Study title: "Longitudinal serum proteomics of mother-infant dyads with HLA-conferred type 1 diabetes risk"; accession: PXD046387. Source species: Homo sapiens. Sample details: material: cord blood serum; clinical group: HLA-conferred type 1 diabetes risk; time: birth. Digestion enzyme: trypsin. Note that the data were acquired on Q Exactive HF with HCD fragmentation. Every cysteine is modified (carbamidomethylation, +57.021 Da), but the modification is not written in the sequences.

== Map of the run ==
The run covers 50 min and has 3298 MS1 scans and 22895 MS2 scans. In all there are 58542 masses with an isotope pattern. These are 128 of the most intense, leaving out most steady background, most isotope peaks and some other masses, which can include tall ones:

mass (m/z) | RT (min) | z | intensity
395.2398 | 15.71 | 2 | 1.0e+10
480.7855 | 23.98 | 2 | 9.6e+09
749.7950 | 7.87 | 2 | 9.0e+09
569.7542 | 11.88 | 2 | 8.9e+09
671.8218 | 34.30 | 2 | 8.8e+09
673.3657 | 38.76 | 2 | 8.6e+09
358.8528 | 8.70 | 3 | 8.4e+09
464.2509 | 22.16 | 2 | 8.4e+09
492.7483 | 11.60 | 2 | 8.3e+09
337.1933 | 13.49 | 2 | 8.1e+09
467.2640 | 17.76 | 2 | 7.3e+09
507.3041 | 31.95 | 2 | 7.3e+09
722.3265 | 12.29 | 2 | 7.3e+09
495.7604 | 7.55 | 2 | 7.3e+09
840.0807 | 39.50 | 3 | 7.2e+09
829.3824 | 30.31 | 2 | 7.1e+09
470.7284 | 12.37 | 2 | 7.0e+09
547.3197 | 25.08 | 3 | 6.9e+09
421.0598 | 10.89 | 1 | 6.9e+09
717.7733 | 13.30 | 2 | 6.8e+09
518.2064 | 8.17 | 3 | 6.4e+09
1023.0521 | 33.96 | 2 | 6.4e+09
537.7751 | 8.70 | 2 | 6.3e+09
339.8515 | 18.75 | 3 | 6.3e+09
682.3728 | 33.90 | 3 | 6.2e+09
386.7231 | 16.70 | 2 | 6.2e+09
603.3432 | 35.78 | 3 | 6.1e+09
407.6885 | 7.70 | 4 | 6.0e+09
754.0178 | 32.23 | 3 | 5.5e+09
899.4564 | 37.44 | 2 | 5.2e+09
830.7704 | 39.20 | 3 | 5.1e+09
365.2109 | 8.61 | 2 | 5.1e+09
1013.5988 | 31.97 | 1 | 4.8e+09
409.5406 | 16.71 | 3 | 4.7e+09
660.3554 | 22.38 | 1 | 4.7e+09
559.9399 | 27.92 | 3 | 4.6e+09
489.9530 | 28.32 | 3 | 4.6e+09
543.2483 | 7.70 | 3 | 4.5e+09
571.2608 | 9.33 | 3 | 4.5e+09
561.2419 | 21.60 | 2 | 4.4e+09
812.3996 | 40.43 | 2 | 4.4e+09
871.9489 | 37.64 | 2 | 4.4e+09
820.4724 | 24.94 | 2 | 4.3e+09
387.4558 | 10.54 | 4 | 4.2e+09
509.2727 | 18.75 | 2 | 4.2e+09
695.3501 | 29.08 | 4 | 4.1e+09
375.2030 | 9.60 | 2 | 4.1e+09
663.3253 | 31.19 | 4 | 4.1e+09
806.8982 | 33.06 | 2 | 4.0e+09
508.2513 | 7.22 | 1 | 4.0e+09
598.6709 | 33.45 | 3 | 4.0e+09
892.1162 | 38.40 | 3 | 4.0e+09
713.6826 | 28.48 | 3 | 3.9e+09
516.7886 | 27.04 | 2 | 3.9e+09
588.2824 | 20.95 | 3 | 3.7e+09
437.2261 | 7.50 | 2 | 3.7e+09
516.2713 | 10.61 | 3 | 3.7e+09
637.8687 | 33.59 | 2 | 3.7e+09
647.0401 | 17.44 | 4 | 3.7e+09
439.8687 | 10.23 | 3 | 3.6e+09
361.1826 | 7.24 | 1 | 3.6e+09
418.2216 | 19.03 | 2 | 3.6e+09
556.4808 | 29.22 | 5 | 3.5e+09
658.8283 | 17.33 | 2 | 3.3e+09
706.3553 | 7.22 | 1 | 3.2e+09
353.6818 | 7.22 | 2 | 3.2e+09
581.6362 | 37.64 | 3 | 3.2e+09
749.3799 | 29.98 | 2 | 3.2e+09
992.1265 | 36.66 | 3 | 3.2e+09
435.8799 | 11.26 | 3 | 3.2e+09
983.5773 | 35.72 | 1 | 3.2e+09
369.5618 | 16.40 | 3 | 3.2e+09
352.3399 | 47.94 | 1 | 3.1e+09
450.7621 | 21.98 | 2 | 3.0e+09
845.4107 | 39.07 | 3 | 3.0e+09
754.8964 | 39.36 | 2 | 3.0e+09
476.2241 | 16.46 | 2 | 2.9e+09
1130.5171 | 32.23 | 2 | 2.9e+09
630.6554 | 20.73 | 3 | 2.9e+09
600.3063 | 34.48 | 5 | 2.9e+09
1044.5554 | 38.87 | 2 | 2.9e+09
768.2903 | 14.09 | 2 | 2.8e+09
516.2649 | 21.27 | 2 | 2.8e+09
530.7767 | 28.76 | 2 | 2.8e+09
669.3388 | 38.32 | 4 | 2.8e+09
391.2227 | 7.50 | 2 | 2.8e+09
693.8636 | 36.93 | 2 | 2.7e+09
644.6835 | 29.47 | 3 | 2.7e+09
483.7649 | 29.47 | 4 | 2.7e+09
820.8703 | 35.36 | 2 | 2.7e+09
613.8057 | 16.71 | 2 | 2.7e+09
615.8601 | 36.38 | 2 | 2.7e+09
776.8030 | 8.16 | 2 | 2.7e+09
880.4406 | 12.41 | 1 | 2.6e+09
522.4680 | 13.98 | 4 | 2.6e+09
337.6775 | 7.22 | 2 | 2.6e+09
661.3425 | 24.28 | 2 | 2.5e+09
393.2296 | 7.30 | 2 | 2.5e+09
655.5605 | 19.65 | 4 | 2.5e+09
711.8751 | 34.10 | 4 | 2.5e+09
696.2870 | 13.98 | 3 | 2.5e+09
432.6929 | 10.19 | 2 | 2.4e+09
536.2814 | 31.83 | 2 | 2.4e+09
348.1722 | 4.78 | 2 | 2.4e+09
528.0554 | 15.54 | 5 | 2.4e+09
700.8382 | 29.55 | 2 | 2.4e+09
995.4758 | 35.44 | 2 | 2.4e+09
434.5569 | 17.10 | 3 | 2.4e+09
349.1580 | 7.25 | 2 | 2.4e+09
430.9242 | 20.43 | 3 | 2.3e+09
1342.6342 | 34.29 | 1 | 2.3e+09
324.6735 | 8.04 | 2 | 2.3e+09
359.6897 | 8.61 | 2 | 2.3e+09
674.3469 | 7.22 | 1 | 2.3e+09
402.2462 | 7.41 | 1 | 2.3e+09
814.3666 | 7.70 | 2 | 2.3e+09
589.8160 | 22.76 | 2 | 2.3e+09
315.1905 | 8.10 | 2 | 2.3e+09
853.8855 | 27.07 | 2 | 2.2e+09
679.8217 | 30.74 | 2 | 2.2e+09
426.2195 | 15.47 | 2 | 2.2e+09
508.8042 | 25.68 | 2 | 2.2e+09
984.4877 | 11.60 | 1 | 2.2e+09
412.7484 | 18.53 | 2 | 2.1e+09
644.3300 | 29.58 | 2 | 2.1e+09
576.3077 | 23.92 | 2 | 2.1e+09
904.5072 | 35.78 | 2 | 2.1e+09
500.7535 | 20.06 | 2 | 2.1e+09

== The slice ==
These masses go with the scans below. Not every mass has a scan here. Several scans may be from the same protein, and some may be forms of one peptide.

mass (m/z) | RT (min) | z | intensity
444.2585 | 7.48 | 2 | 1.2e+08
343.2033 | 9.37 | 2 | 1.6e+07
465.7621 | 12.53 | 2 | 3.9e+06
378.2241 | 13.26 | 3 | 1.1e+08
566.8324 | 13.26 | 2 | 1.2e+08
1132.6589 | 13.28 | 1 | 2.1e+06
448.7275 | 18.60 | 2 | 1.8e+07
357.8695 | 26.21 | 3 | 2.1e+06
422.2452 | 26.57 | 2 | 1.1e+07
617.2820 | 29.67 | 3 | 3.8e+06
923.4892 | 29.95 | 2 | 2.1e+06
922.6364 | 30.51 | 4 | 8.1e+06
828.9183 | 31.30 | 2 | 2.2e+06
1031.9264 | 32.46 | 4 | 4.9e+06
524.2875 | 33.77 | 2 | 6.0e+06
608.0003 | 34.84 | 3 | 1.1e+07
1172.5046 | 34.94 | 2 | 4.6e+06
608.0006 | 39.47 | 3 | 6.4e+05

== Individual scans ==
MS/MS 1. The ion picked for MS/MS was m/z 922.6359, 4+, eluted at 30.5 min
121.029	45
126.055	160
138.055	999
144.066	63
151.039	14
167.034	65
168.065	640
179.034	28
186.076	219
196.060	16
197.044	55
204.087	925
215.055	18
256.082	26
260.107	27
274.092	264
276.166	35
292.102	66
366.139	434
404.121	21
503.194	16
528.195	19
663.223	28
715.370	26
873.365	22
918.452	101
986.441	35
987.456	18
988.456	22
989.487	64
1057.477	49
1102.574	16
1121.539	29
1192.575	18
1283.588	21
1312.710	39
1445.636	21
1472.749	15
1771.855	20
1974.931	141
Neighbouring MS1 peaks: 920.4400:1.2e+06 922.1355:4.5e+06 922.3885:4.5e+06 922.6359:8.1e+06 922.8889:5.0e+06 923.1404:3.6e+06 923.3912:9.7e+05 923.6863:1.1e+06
Fragment ions: y2 +TR at 276.17, y6 at 715.37, b2 +VC at 260.11, b4 +QD at 503.19, b5 +C at 663.22, b7 +PL at 873.37, b8 +L at 986.44, b9 +A at 1057.48, oxonium HexNAc fragment at 138.06, oxonium HexNAc fragment at 144.07, oxonium HexNAc-2H2O at 168.07, oxonium HexNAc-H2O at 186.08, oxonium HexNAc at 204.09, oxonium NeuAc-H2O at 274.09, oxonium NeuAc at 292.10, oxonium HexHexNAc at 366.14, oxonium Hex2HexNAc at 528.20, Y0 at 1771.86, Y1 at 1974.93, internal CQD at 404.12
Proposed peptides: {"VCQDCPLLAPLN[Glycan:HexNAc4Hex5NeuAc1]DTR at M+2": "very likely, 90%"}
Source protein: Alpha-2-HS-glycoprotein (AHSG, P02765)

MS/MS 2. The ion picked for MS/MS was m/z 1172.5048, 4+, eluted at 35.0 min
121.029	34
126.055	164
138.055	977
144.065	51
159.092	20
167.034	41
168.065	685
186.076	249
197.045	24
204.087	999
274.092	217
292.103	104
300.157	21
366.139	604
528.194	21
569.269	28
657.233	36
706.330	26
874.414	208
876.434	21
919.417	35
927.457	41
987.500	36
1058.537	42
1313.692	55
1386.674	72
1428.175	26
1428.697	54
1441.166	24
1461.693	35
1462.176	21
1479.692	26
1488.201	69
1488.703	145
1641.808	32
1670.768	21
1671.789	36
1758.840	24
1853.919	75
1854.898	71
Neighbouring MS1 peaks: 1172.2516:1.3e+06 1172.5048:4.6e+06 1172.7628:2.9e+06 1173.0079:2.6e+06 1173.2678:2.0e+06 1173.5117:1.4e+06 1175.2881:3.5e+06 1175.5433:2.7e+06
Fragment ions: y5 at 569.27, y6 +H at 706.33, y8 +PA at 874.41, y9 +L at 987.50, y10 +A at 1058.54, y13 +AAL at 1313.69, y16 +NVD at 1641.81, y18 +PD at 1853.92, y18++ at 927.46, b9 at 919.42, oxonium HexNAc fragment at 138.06, oxonium HexNAc fragment at 144.07, oxonium HexNAc-2H2O at 168.07, oxonium HexNAc-H2O at 186.08, oxonium HexNAc at 204.09, oxonium NeuAc-H2O at 274.09, oxonium NeuAc at 292.10, oxonium HexHexNAc at 366.14, oxonium Hex2HexNAc at 528.19, oxonium HexHexNAcNeuAc at 657.23, Y0++ at 1386.67, Y1++ at 1488.20, Y3++ at 1670.77, Y1++ isotope at 1488.70
Proposed peptides: {"N[Glycan:HexNAc4Hex5NeuAc1]ISDGFDGIPDNVDAALALPAHSYSGR at M+1": "very likely, 90%"}
Source protein: Vitronectin (VTN, P04004)

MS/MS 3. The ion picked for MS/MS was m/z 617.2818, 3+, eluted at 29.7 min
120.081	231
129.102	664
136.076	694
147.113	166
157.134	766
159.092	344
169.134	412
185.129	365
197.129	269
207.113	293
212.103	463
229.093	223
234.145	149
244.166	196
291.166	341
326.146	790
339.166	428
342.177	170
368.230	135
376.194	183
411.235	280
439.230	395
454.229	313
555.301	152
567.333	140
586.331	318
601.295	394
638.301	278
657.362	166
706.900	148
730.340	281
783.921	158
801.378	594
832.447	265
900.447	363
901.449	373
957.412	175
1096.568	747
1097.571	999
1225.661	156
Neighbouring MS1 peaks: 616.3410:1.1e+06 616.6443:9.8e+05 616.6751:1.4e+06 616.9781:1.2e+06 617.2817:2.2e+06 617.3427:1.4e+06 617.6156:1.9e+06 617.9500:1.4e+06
Fragment ions: y3 +SNR at 376.19, y8 at 957.41, a2 at 207.11, imm Y at 136.08, imm W at 159.09
Proposed peptides: {"AYWDIMISNHQN[Deamidated]SNR": "long shot, 20%", "AYWDIMISN[Deamidated]HQNSNR": "long shot, 10%", "AYWDIMISNHQ[Deamidated]NSNR": "long shot, 5%"}
The fragments leave the site open.
Source protein: Serum amyloid A-4 protein (SAA4, P35542), if the peptide is right

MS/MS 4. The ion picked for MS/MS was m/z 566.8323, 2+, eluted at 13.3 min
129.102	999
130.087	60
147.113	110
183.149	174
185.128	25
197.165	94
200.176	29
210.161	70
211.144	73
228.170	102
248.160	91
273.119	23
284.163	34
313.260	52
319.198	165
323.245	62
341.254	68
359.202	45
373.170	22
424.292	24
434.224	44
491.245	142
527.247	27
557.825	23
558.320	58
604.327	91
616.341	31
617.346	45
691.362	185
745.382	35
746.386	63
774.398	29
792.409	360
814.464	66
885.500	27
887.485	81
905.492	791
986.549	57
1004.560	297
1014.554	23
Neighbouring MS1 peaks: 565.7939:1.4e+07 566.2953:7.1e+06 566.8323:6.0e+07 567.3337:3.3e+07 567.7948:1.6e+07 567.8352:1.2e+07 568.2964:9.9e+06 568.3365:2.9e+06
Fragment ions: y1 +K at 147.11, y2 +T at 248.16, y3 +A at 319.20, y4 +D at 434.22, y5 +G at 491.25, y6 +L at 604.33, y7 +S at 691.36, y8 +T at 792.41, y9 +L at 905.49, y10 +V at 1004.56, b2 +KV at 228.17, b3 +L at 341.25, b8 at 814.46, b9 +A at 885.50, b10 +T at 986.55, y1-H2O at 129.10, y1-NH3 at 130.09, y8-H2O at 774.40, y9-H2O at 887.49, b2-H2O at 210.16, b2-NH3 at 211.14, b3-H2O at 323.25, b4-H2O at 424.29, a2 at 200.18, a3 at 313.26, prec-H2O++ at 557.83, prec-NH3++ at 558.32, internal SLGD at 373.17
Proposed peptides: {"KVLTSLGDATK": "near certain, 99%"}
Source protein: Hemoglobin subunit gamma-1 (HBG1, P69891) (or a close relative)

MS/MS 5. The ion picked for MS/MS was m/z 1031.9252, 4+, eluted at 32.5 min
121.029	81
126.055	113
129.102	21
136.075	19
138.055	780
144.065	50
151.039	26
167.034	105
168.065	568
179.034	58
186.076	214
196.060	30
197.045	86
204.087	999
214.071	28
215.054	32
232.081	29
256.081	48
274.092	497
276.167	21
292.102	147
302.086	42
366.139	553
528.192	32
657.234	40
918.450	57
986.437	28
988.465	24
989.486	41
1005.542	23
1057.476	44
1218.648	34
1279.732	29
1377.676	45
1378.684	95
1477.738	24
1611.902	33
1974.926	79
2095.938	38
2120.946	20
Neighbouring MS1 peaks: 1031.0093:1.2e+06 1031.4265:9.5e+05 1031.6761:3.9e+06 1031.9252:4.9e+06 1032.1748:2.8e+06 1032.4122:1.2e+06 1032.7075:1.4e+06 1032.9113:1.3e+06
Fragment ions: none
Proposed peptides: unassigned

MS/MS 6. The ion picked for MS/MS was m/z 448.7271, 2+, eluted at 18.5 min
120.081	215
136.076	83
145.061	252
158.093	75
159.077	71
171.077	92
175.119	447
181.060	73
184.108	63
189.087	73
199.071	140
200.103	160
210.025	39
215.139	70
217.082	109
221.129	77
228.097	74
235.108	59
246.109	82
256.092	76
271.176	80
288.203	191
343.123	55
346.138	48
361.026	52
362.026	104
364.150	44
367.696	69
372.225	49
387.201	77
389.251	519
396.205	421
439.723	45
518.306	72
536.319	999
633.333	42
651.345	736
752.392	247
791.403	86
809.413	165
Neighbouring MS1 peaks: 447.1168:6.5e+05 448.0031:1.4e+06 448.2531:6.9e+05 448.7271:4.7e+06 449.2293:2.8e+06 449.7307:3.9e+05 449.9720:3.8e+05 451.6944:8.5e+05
Fragment ions: y1 +R at 175.12, y2 +L at 288.20, y3 +T at 389.25, y4 +F at 536.32, y5 +D at 651.35, y6 +T at 752.39, y7 +G at 809.41, b2 +SG at 145.06, b3 +T at 246.11, y1-NH3 at 158.09, y2-NH3 at 271.18, y3-NH3 at 372.23, y4-H2O at 518.31, y5-H2O at 633.33, y6-H2O++ at 367.70, y7-H2O at 791.40, y7-H2O++ at 396.21, b3-H2O at 228.10, b4-H2O at 343.12, prec-H2O++ at 439.72, internal GT at 159.08, internal TD-CO at 189.09, internal TD-H2O at 199.07, internal TL at 215.14, internal TD at 217.08, internal TDF-H2O at 346.14, internal TDF at 364.15, imm F at 120.08
Proposed peptides: {"SGTDFTLR": "near certain, 99%"}

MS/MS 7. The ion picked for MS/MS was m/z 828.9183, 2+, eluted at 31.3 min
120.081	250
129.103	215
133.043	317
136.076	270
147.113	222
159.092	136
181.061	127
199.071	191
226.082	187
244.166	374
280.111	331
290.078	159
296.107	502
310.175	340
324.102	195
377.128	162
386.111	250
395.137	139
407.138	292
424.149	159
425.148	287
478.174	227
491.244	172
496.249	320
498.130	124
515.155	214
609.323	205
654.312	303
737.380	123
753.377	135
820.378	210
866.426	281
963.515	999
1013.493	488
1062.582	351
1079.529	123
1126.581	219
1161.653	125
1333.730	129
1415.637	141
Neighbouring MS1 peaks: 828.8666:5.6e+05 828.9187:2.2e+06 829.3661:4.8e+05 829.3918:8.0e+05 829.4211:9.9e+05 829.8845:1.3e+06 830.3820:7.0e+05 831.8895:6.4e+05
Fragment ions: y1 +K at 147.11, y5 at 491.24, y6 +Y at 654.31, y7 +V at 753.38, y9 +PL at 963.52, y10 +V at 1062.58, y11 +V at 1161.65, y13 +TA at 1333.73, b2 +CY at 324.10, b3 +T at 425.15, y1-H2O at 129.10, b3-H2O at 407.14, b4-H2O at 478.17, a1 at 133.04, a2 at 296.11, imm Y at 136.08
Proposed peptides: {"CYTAVVPLVYGGETK": "near certain, 99%"}
Source protein: Immunoglobulin J chain (JCHAIN, P01591)

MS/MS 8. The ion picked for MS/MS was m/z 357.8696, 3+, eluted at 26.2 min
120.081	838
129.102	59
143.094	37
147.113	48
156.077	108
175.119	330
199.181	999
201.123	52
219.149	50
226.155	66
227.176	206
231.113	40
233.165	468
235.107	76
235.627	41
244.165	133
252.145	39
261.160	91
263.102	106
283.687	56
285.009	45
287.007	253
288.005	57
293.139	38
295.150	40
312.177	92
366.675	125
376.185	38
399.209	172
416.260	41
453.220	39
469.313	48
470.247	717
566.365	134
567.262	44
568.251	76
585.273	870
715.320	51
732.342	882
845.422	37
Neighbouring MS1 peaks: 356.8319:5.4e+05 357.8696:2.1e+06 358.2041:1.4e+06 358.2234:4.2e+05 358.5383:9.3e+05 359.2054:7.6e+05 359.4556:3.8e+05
Fragment ions: y1 +R at 175.12, y3 +HS at 399.21, y4 +A at 470.25, y4++ at 235.63, y5 +D at 585.27, y5++ at 293.14, y4-NH3 at 453.22, y5-H2O at 567.26, y5-NH3 at 568.25
Proposed peptides: {"KILEDAHSR at M+3": "likely, 80%", "KILEDASHR at M+3": "long shot, 15%"}
The peaks leave doubt about the order of one residue pair.
Source protein: Unconventional myosin-Vb (MYO5B, Q9ULV0), if the peptide is right

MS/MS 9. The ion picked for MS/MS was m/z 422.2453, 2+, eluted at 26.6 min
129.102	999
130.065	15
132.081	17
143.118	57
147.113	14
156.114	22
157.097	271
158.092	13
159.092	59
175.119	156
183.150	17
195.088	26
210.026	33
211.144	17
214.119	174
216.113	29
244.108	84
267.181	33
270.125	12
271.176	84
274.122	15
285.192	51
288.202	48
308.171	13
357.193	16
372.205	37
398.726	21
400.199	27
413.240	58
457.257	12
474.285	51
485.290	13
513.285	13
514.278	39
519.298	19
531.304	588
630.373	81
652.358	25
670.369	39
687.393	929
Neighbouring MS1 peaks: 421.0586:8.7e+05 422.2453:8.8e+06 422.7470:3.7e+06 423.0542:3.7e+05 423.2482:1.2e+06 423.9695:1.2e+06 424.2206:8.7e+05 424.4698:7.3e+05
Fragment ions: y1 +R at 175.12, y2 +I at 288.20, y3 +W at 474.29, y4 +G at 531.30, y5 +V at 630.37, y6 +G at 687.39, b2 +GV at 157.10, b3 +G at 214.12, y1-NH3 at 158.09, y2-NH3 at 271.18, y3-NH3 at 457.26, y4-NH3 at 514.28, y6-NH3 at 670.37, a2 at 129.10, prec-H2O++ at 413.24, internal GW-CO at 216.11, internal GW at 244.11, internal GWI at 357.19, internal GVGW at 400.20, imm W at 159.09
Proposed peptides: {"GVGVGWIR": "near certain, 99%"}
Source protein: Immunoglobulin heavy variable 2-5 (IGHV2-5, P01817)

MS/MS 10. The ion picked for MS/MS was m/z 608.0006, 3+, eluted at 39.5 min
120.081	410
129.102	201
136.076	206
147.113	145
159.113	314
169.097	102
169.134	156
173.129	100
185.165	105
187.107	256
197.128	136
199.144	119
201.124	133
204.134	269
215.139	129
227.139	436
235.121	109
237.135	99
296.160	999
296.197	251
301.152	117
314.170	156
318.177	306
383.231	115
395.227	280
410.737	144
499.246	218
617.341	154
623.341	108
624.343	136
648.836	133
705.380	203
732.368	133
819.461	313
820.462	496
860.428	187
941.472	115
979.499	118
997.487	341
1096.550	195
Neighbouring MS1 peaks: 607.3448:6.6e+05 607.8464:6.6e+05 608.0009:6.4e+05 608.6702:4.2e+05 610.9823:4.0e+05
Fragment ions: y1 +K at 147.11, y2 +G at 204.13, y3 +N at 318.18, y5 +WL at 617.34, y6 +D at 732.37, y7 +Q at 860.43, y8 +H at 997.49, y8++ at 499.25, y9 +V at 1096.55, y11++ +TV at 648.84, y12++ +L at 705.38, b2 +[Formyl]-VV at 227.14, b3 +S at 314.17, y1-H2O at 129.10, y2-NH3 at 187.11, y3-NH3 at 301.15, b3-H2O at 296.16, b4-H2O at 395.23, a2 at 199.14, internal TV-CO at 173.13, internal LT-H2O at 197.13, internal TV at 201.12, internal LT at 215.14, internal VH at 237.14
Proposed peptides: {"[Formyl]-VVSVLTVVHQDWLNGK": "likely, 70%", "VVS[Formyl]VLTVVHQDWLNGK": "long shot, 15%"}
The fragments leave the site open.
Source protein: Immunoglobulin heavy constant gamma 2 (IGHG2, P01859)

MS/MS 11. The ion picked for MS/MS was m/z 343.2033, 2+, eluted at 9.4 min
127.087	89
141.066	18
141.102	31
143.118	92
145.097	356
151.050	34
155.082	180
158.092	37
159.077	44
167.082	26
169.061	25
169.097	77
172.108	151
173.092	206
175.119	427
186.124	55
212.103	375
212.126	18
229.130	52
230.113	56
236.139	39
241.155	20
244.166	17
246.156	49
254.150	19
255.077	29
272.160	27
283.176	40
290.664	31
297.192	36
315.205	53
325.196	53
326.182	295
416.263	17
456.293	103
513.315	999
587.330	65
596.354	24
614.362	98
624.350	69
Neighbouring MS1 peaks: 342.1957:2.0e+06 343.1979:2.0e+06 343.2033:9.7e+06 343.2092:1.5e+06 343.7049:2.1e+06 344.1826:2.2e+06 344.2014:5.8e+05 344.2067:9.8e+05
Fragment ions: y1 +R at 175.12, y2 +A at 246.16, y4 +IP at 456.29, y5 +G at 513.32, y6 +T at 614.36, b2 +AT at 173.09, b3 +G at 230.11, y1-NH3 at 158.09, y2-NH3 at 229.13, y3-H2O at 325.20, y3-NH3 at 326.18, y6-H2O at 596.35, b2-H2O at 155.08, b3-H2O at 212.10, a2 at 145.10, internal TG-H2O at 141.07, internal PA-CO at 141.10, internal TG at 159.08, internal PA at 169.10, internal TGI-H2O at 254.15, internal TGI at 272.16
Proposed peptides: {"ATGIPAR": "near certain, 98%"}
Source protein: Immunoglobulin kappa variable 3-11 (IGKV3-11, P04433) (or a close relative)

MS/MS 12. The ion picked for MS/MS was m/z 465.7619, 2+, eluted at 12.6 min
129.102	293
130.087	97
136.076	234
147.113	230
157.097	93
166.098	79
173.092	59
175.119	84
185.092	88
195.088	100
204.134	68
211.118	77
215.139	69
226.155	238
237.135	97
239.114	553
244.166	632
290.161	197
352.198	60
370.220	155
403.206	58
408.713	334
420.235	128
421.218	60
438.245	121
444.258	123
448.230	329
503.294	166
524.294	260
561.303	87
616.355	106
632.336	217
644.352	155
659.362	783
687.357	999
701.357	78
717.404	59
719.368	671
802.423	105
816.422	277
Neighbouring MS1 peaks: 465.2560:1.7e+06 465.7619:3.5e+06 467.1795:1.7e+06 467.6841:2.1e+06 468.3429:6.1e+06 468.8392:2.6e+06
Fragment ions: y1 +K at 147.11, y2 +P at 244.17, y5 +PGY at 561.30, y6 +R at 717.40, b3 +[Carbamyl]-AVR at 370.22, b5 +PG at 524.29, b6 +Y at 687.36, y1-H2O at 129.10, y1-NH3 at 130.09, y2-H2O at 226.16, a6 at 659.36, imm Y at 136.08
Proposed peptides: {"[Carbamyl]-AVRPGYPK": "very likely, 85%"}
Source protein: Vitronectin (VTN, P04004)

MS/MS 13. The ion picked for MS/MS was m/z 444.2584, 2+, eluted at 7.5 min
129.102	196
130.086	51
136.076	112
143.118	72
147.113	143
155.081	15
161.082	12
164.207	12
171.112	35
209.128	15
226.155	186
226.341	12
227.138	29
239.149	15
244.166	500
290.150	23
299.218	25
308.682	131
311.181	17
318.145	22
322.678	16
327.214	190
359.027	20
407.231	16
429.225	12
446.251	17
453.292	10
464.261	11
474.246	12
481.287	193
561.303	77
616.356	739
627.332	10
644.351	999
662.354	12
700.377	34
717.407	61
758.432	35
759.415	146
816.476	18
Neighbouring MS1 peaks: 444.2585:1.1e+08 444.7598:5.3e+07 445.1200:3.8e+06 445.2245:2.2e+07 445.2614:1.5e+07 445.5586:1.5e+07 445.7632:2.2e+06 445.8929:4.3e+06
Against scan 12, the neutral mass is about 43.01 Da lighter. The peaks in common include scan 12's y1, y2, y5 and y6. Moved by the same mass: scan 12's b3 to 327.21, b5 to 481.29, b6 to 644.35.
Fragment ions: y1 +K at 147.11, y2 +P at 244.17, y3 +Y at 407.23, y5 +PG at 561.30, y6 +R at 717.41, y7 +V at 816.48, b2 +AV at 171.11, b3 +R at 327.21, b5 +PG at 481.29, b6 +Y at 644.35, b6++ at 322.68, y1-H2O at 129.10, y1-NH3 at 130.09, y2-H2O at 226.16, y2-NH3 at 227.14, y6-NH3 at 700.38, b5-NH3 at 464.26, a2 at 143.12, a3 at 299.22, a5 at 453.29, a6 at 616.36, internal PG at 155.08, internal RPG at 311.18, internal PGY at 318.15, internal RPGY at 474.25, imm Y at 136.08
Proposed peptides: {"AVRPGYPK": "near certain, 99%"}
Source protein: Vitronectin (VTN, P04004)

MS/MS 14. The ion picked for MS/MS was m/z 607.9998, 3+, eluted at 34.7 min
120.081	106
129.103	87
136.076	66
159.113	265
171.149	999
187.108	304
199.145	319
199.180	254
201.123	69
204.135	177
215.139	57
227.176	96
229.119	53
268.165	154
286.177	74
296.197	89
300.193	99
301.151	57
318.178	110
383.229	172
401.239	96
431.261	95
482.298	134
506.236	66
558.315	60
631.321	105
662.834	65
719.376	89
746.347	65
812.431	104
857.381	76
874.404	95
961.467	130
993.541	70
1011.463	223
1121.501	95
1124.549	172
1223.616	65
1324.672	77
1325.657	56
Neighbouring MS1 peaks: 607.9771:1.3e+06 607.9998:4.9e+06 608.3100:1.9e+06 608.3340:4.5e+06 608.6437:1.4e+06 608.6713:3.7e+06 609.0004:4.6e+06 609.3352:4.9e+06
Fragment ions: none
Proposed peptides: no peptide assigned

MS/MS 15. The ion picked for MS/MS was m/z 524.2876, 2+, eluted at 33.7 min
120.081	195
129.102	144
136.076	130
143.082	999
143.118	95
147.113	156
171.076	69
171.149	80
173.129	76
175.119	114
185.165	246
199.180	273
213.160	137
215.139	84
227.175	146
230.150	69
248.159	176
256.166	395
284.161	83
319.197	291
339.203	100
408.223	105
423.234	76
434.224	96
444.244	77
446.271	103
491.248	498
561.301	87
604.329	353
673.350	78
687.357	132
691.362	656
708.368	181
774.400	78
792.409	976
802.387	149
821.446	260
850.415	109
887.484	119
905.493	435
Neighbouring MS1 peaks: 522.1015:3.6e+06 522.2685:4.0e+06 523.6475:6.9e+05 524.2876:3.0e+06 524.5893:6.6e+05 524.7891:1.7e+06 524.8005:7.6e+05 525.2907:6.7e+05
Compared with scan 4, the neutral mass is about 85.09 Da lighter. The peaks in common include scan 4's y2, y3, y4, y5, y6, y7, y8 and y9. Moved by the same mass: scan 4's b2 to 143.08 (b1 here), b3 to 256.17 (b2 here).
Fragment ions: y1 +K at 147.11, y2 +T at 248.16, y3 +A at 319.20, y4 +D at 434.22, y5 +G at 491.25, y6 +L at 604.33, y7 +S at 691.36, y8 +T at 792.41, y9 +L at 905.49, b1 +[Carbamyl]-V at 143.08, b2 +L at 256.17, b4 +TS at 444.24, y1-H2O at 129.10, y2-H2O at 230.15, y7-H2O at 673.35, y8-H2O at 774.40, y9-H2O at 887.48, b3-H2O at 339.20, internal LT at 215.14
Proposed peptides: {"[Carbamyl]-VLTSLGDATK": "very likely, 85%"}
Source protein: Hemoglobin subunit gamma-1 (HBG1, P69891) (or a close relative)

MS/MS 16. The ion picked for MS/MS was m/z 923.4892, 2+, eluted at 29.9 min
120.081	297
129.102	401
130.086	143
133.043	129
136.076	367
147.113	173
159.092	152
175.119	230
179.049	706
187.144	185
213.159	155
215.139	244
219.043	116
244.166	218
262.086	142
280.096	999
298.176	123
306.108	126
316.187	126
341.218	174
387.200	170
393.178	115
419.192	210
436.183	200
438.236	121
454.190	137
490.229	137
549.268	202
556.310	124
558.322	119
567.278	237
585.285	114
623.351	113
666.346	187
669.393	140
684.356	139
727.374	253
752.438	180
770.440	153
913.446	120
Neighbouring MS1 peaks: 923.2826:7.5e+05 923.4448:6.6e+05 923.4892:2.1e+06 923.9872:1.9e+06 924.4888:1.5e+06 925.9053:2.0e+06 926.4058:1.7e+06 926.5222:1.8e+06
Fragment ions: y1 +C at 179.05, y2 +T at 280.10, y3 +L at 393.18, b6 at 585.29, b7 +V at 684.36, y2-H2O at 262.09, b5-H2O at 454.19, b6-H2O at 567.28, b7-H2O at 666.35, internal TLT-H2O at 298.18, internal TLT at 316.19, imm C(cam) at 133.04
Proposed peptides: {"ESGPTLVKPTQTLTLTC": "very likely, 85%"}
Source protein: Immunoglobulin heavy variable 2-5 (IGHV2-5, P01817)

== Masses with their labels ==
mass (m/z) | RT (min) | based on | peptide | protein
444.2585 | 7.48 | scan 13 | AVRPGYPK | VTN
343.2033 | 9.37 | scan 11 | ATGIPAR | IGKV3-11 (or a close relative)
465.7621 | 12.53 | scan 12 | [Carbamyl]-AVRPGYPK | VTN
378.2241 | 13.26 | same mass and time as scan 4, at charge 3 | KVLTSLGDATK | HBG1 (or a close relative)
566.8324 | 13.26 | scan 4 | KVLTSLGDATK | HBG1 (or a close relative)
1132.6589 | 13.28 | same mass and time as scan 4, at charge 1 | KVLTSLGDATK | HBG1 (or a close relative)
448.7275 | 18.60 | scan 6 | SGTDFTLR | -
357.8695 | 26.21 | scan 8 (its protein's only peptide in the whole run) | KILEDAHSR at M+3 (uncertain) | MYO5B, if the peptide is right (rests on one peptide)
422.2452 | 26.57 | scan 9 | GVGVGWIR | IGHV2-5
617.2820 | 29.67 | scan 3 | AYWDIMISNHQN[Deamidated]SNR (only a guess) | SAA4, if the peptide is right
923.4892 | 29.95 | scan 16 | ESGPTLVKPTQTLTLTC | IGHV2-5
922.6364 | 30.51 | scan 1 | VCQDCPLLAPLN[Glycan:HexNAc4Hex5NeuAc1]DTR at M+2 | AHSG
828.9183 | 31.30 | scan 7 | CYTAVVPLVYGGETK | JCHAIN
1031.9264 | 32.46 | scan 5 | unknown | -
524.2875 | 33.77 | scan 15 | [Carbamyl]-VLTSLGDATK | HBG1 (or a close relative)
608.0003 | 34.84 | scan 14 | unknown | -
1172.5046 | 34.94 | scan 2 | N[Glycan:HexNAc4Hex5NeuAc1]ISDGFDGIPDNVDAALALPAHSYSGR at M+1 | VTN
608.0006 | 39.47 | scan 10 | [Formyl]-VVSVLTVVHQDWLNGK (site uncertain) | IGHG2

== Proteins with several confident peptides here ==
- Scans 2, 12 and 13: 2 peptides of Vitronectin (VTN, P04004). These scans cover residues 187-194 and 242-268 of its 478 residues.
- Scans 4 and 15: 2 peptides of Hemoglobin subunit gamma-1 (HBG1, P69891). These scans cover residues 67-77 of its 147 residues.
- Scans 9 and 16: 2 peptides of Immunoglobulin heavy variable 2-5 (IGHV2-5, P01817). These scans cover residues 25-41 and 52-59 of its 119 residues.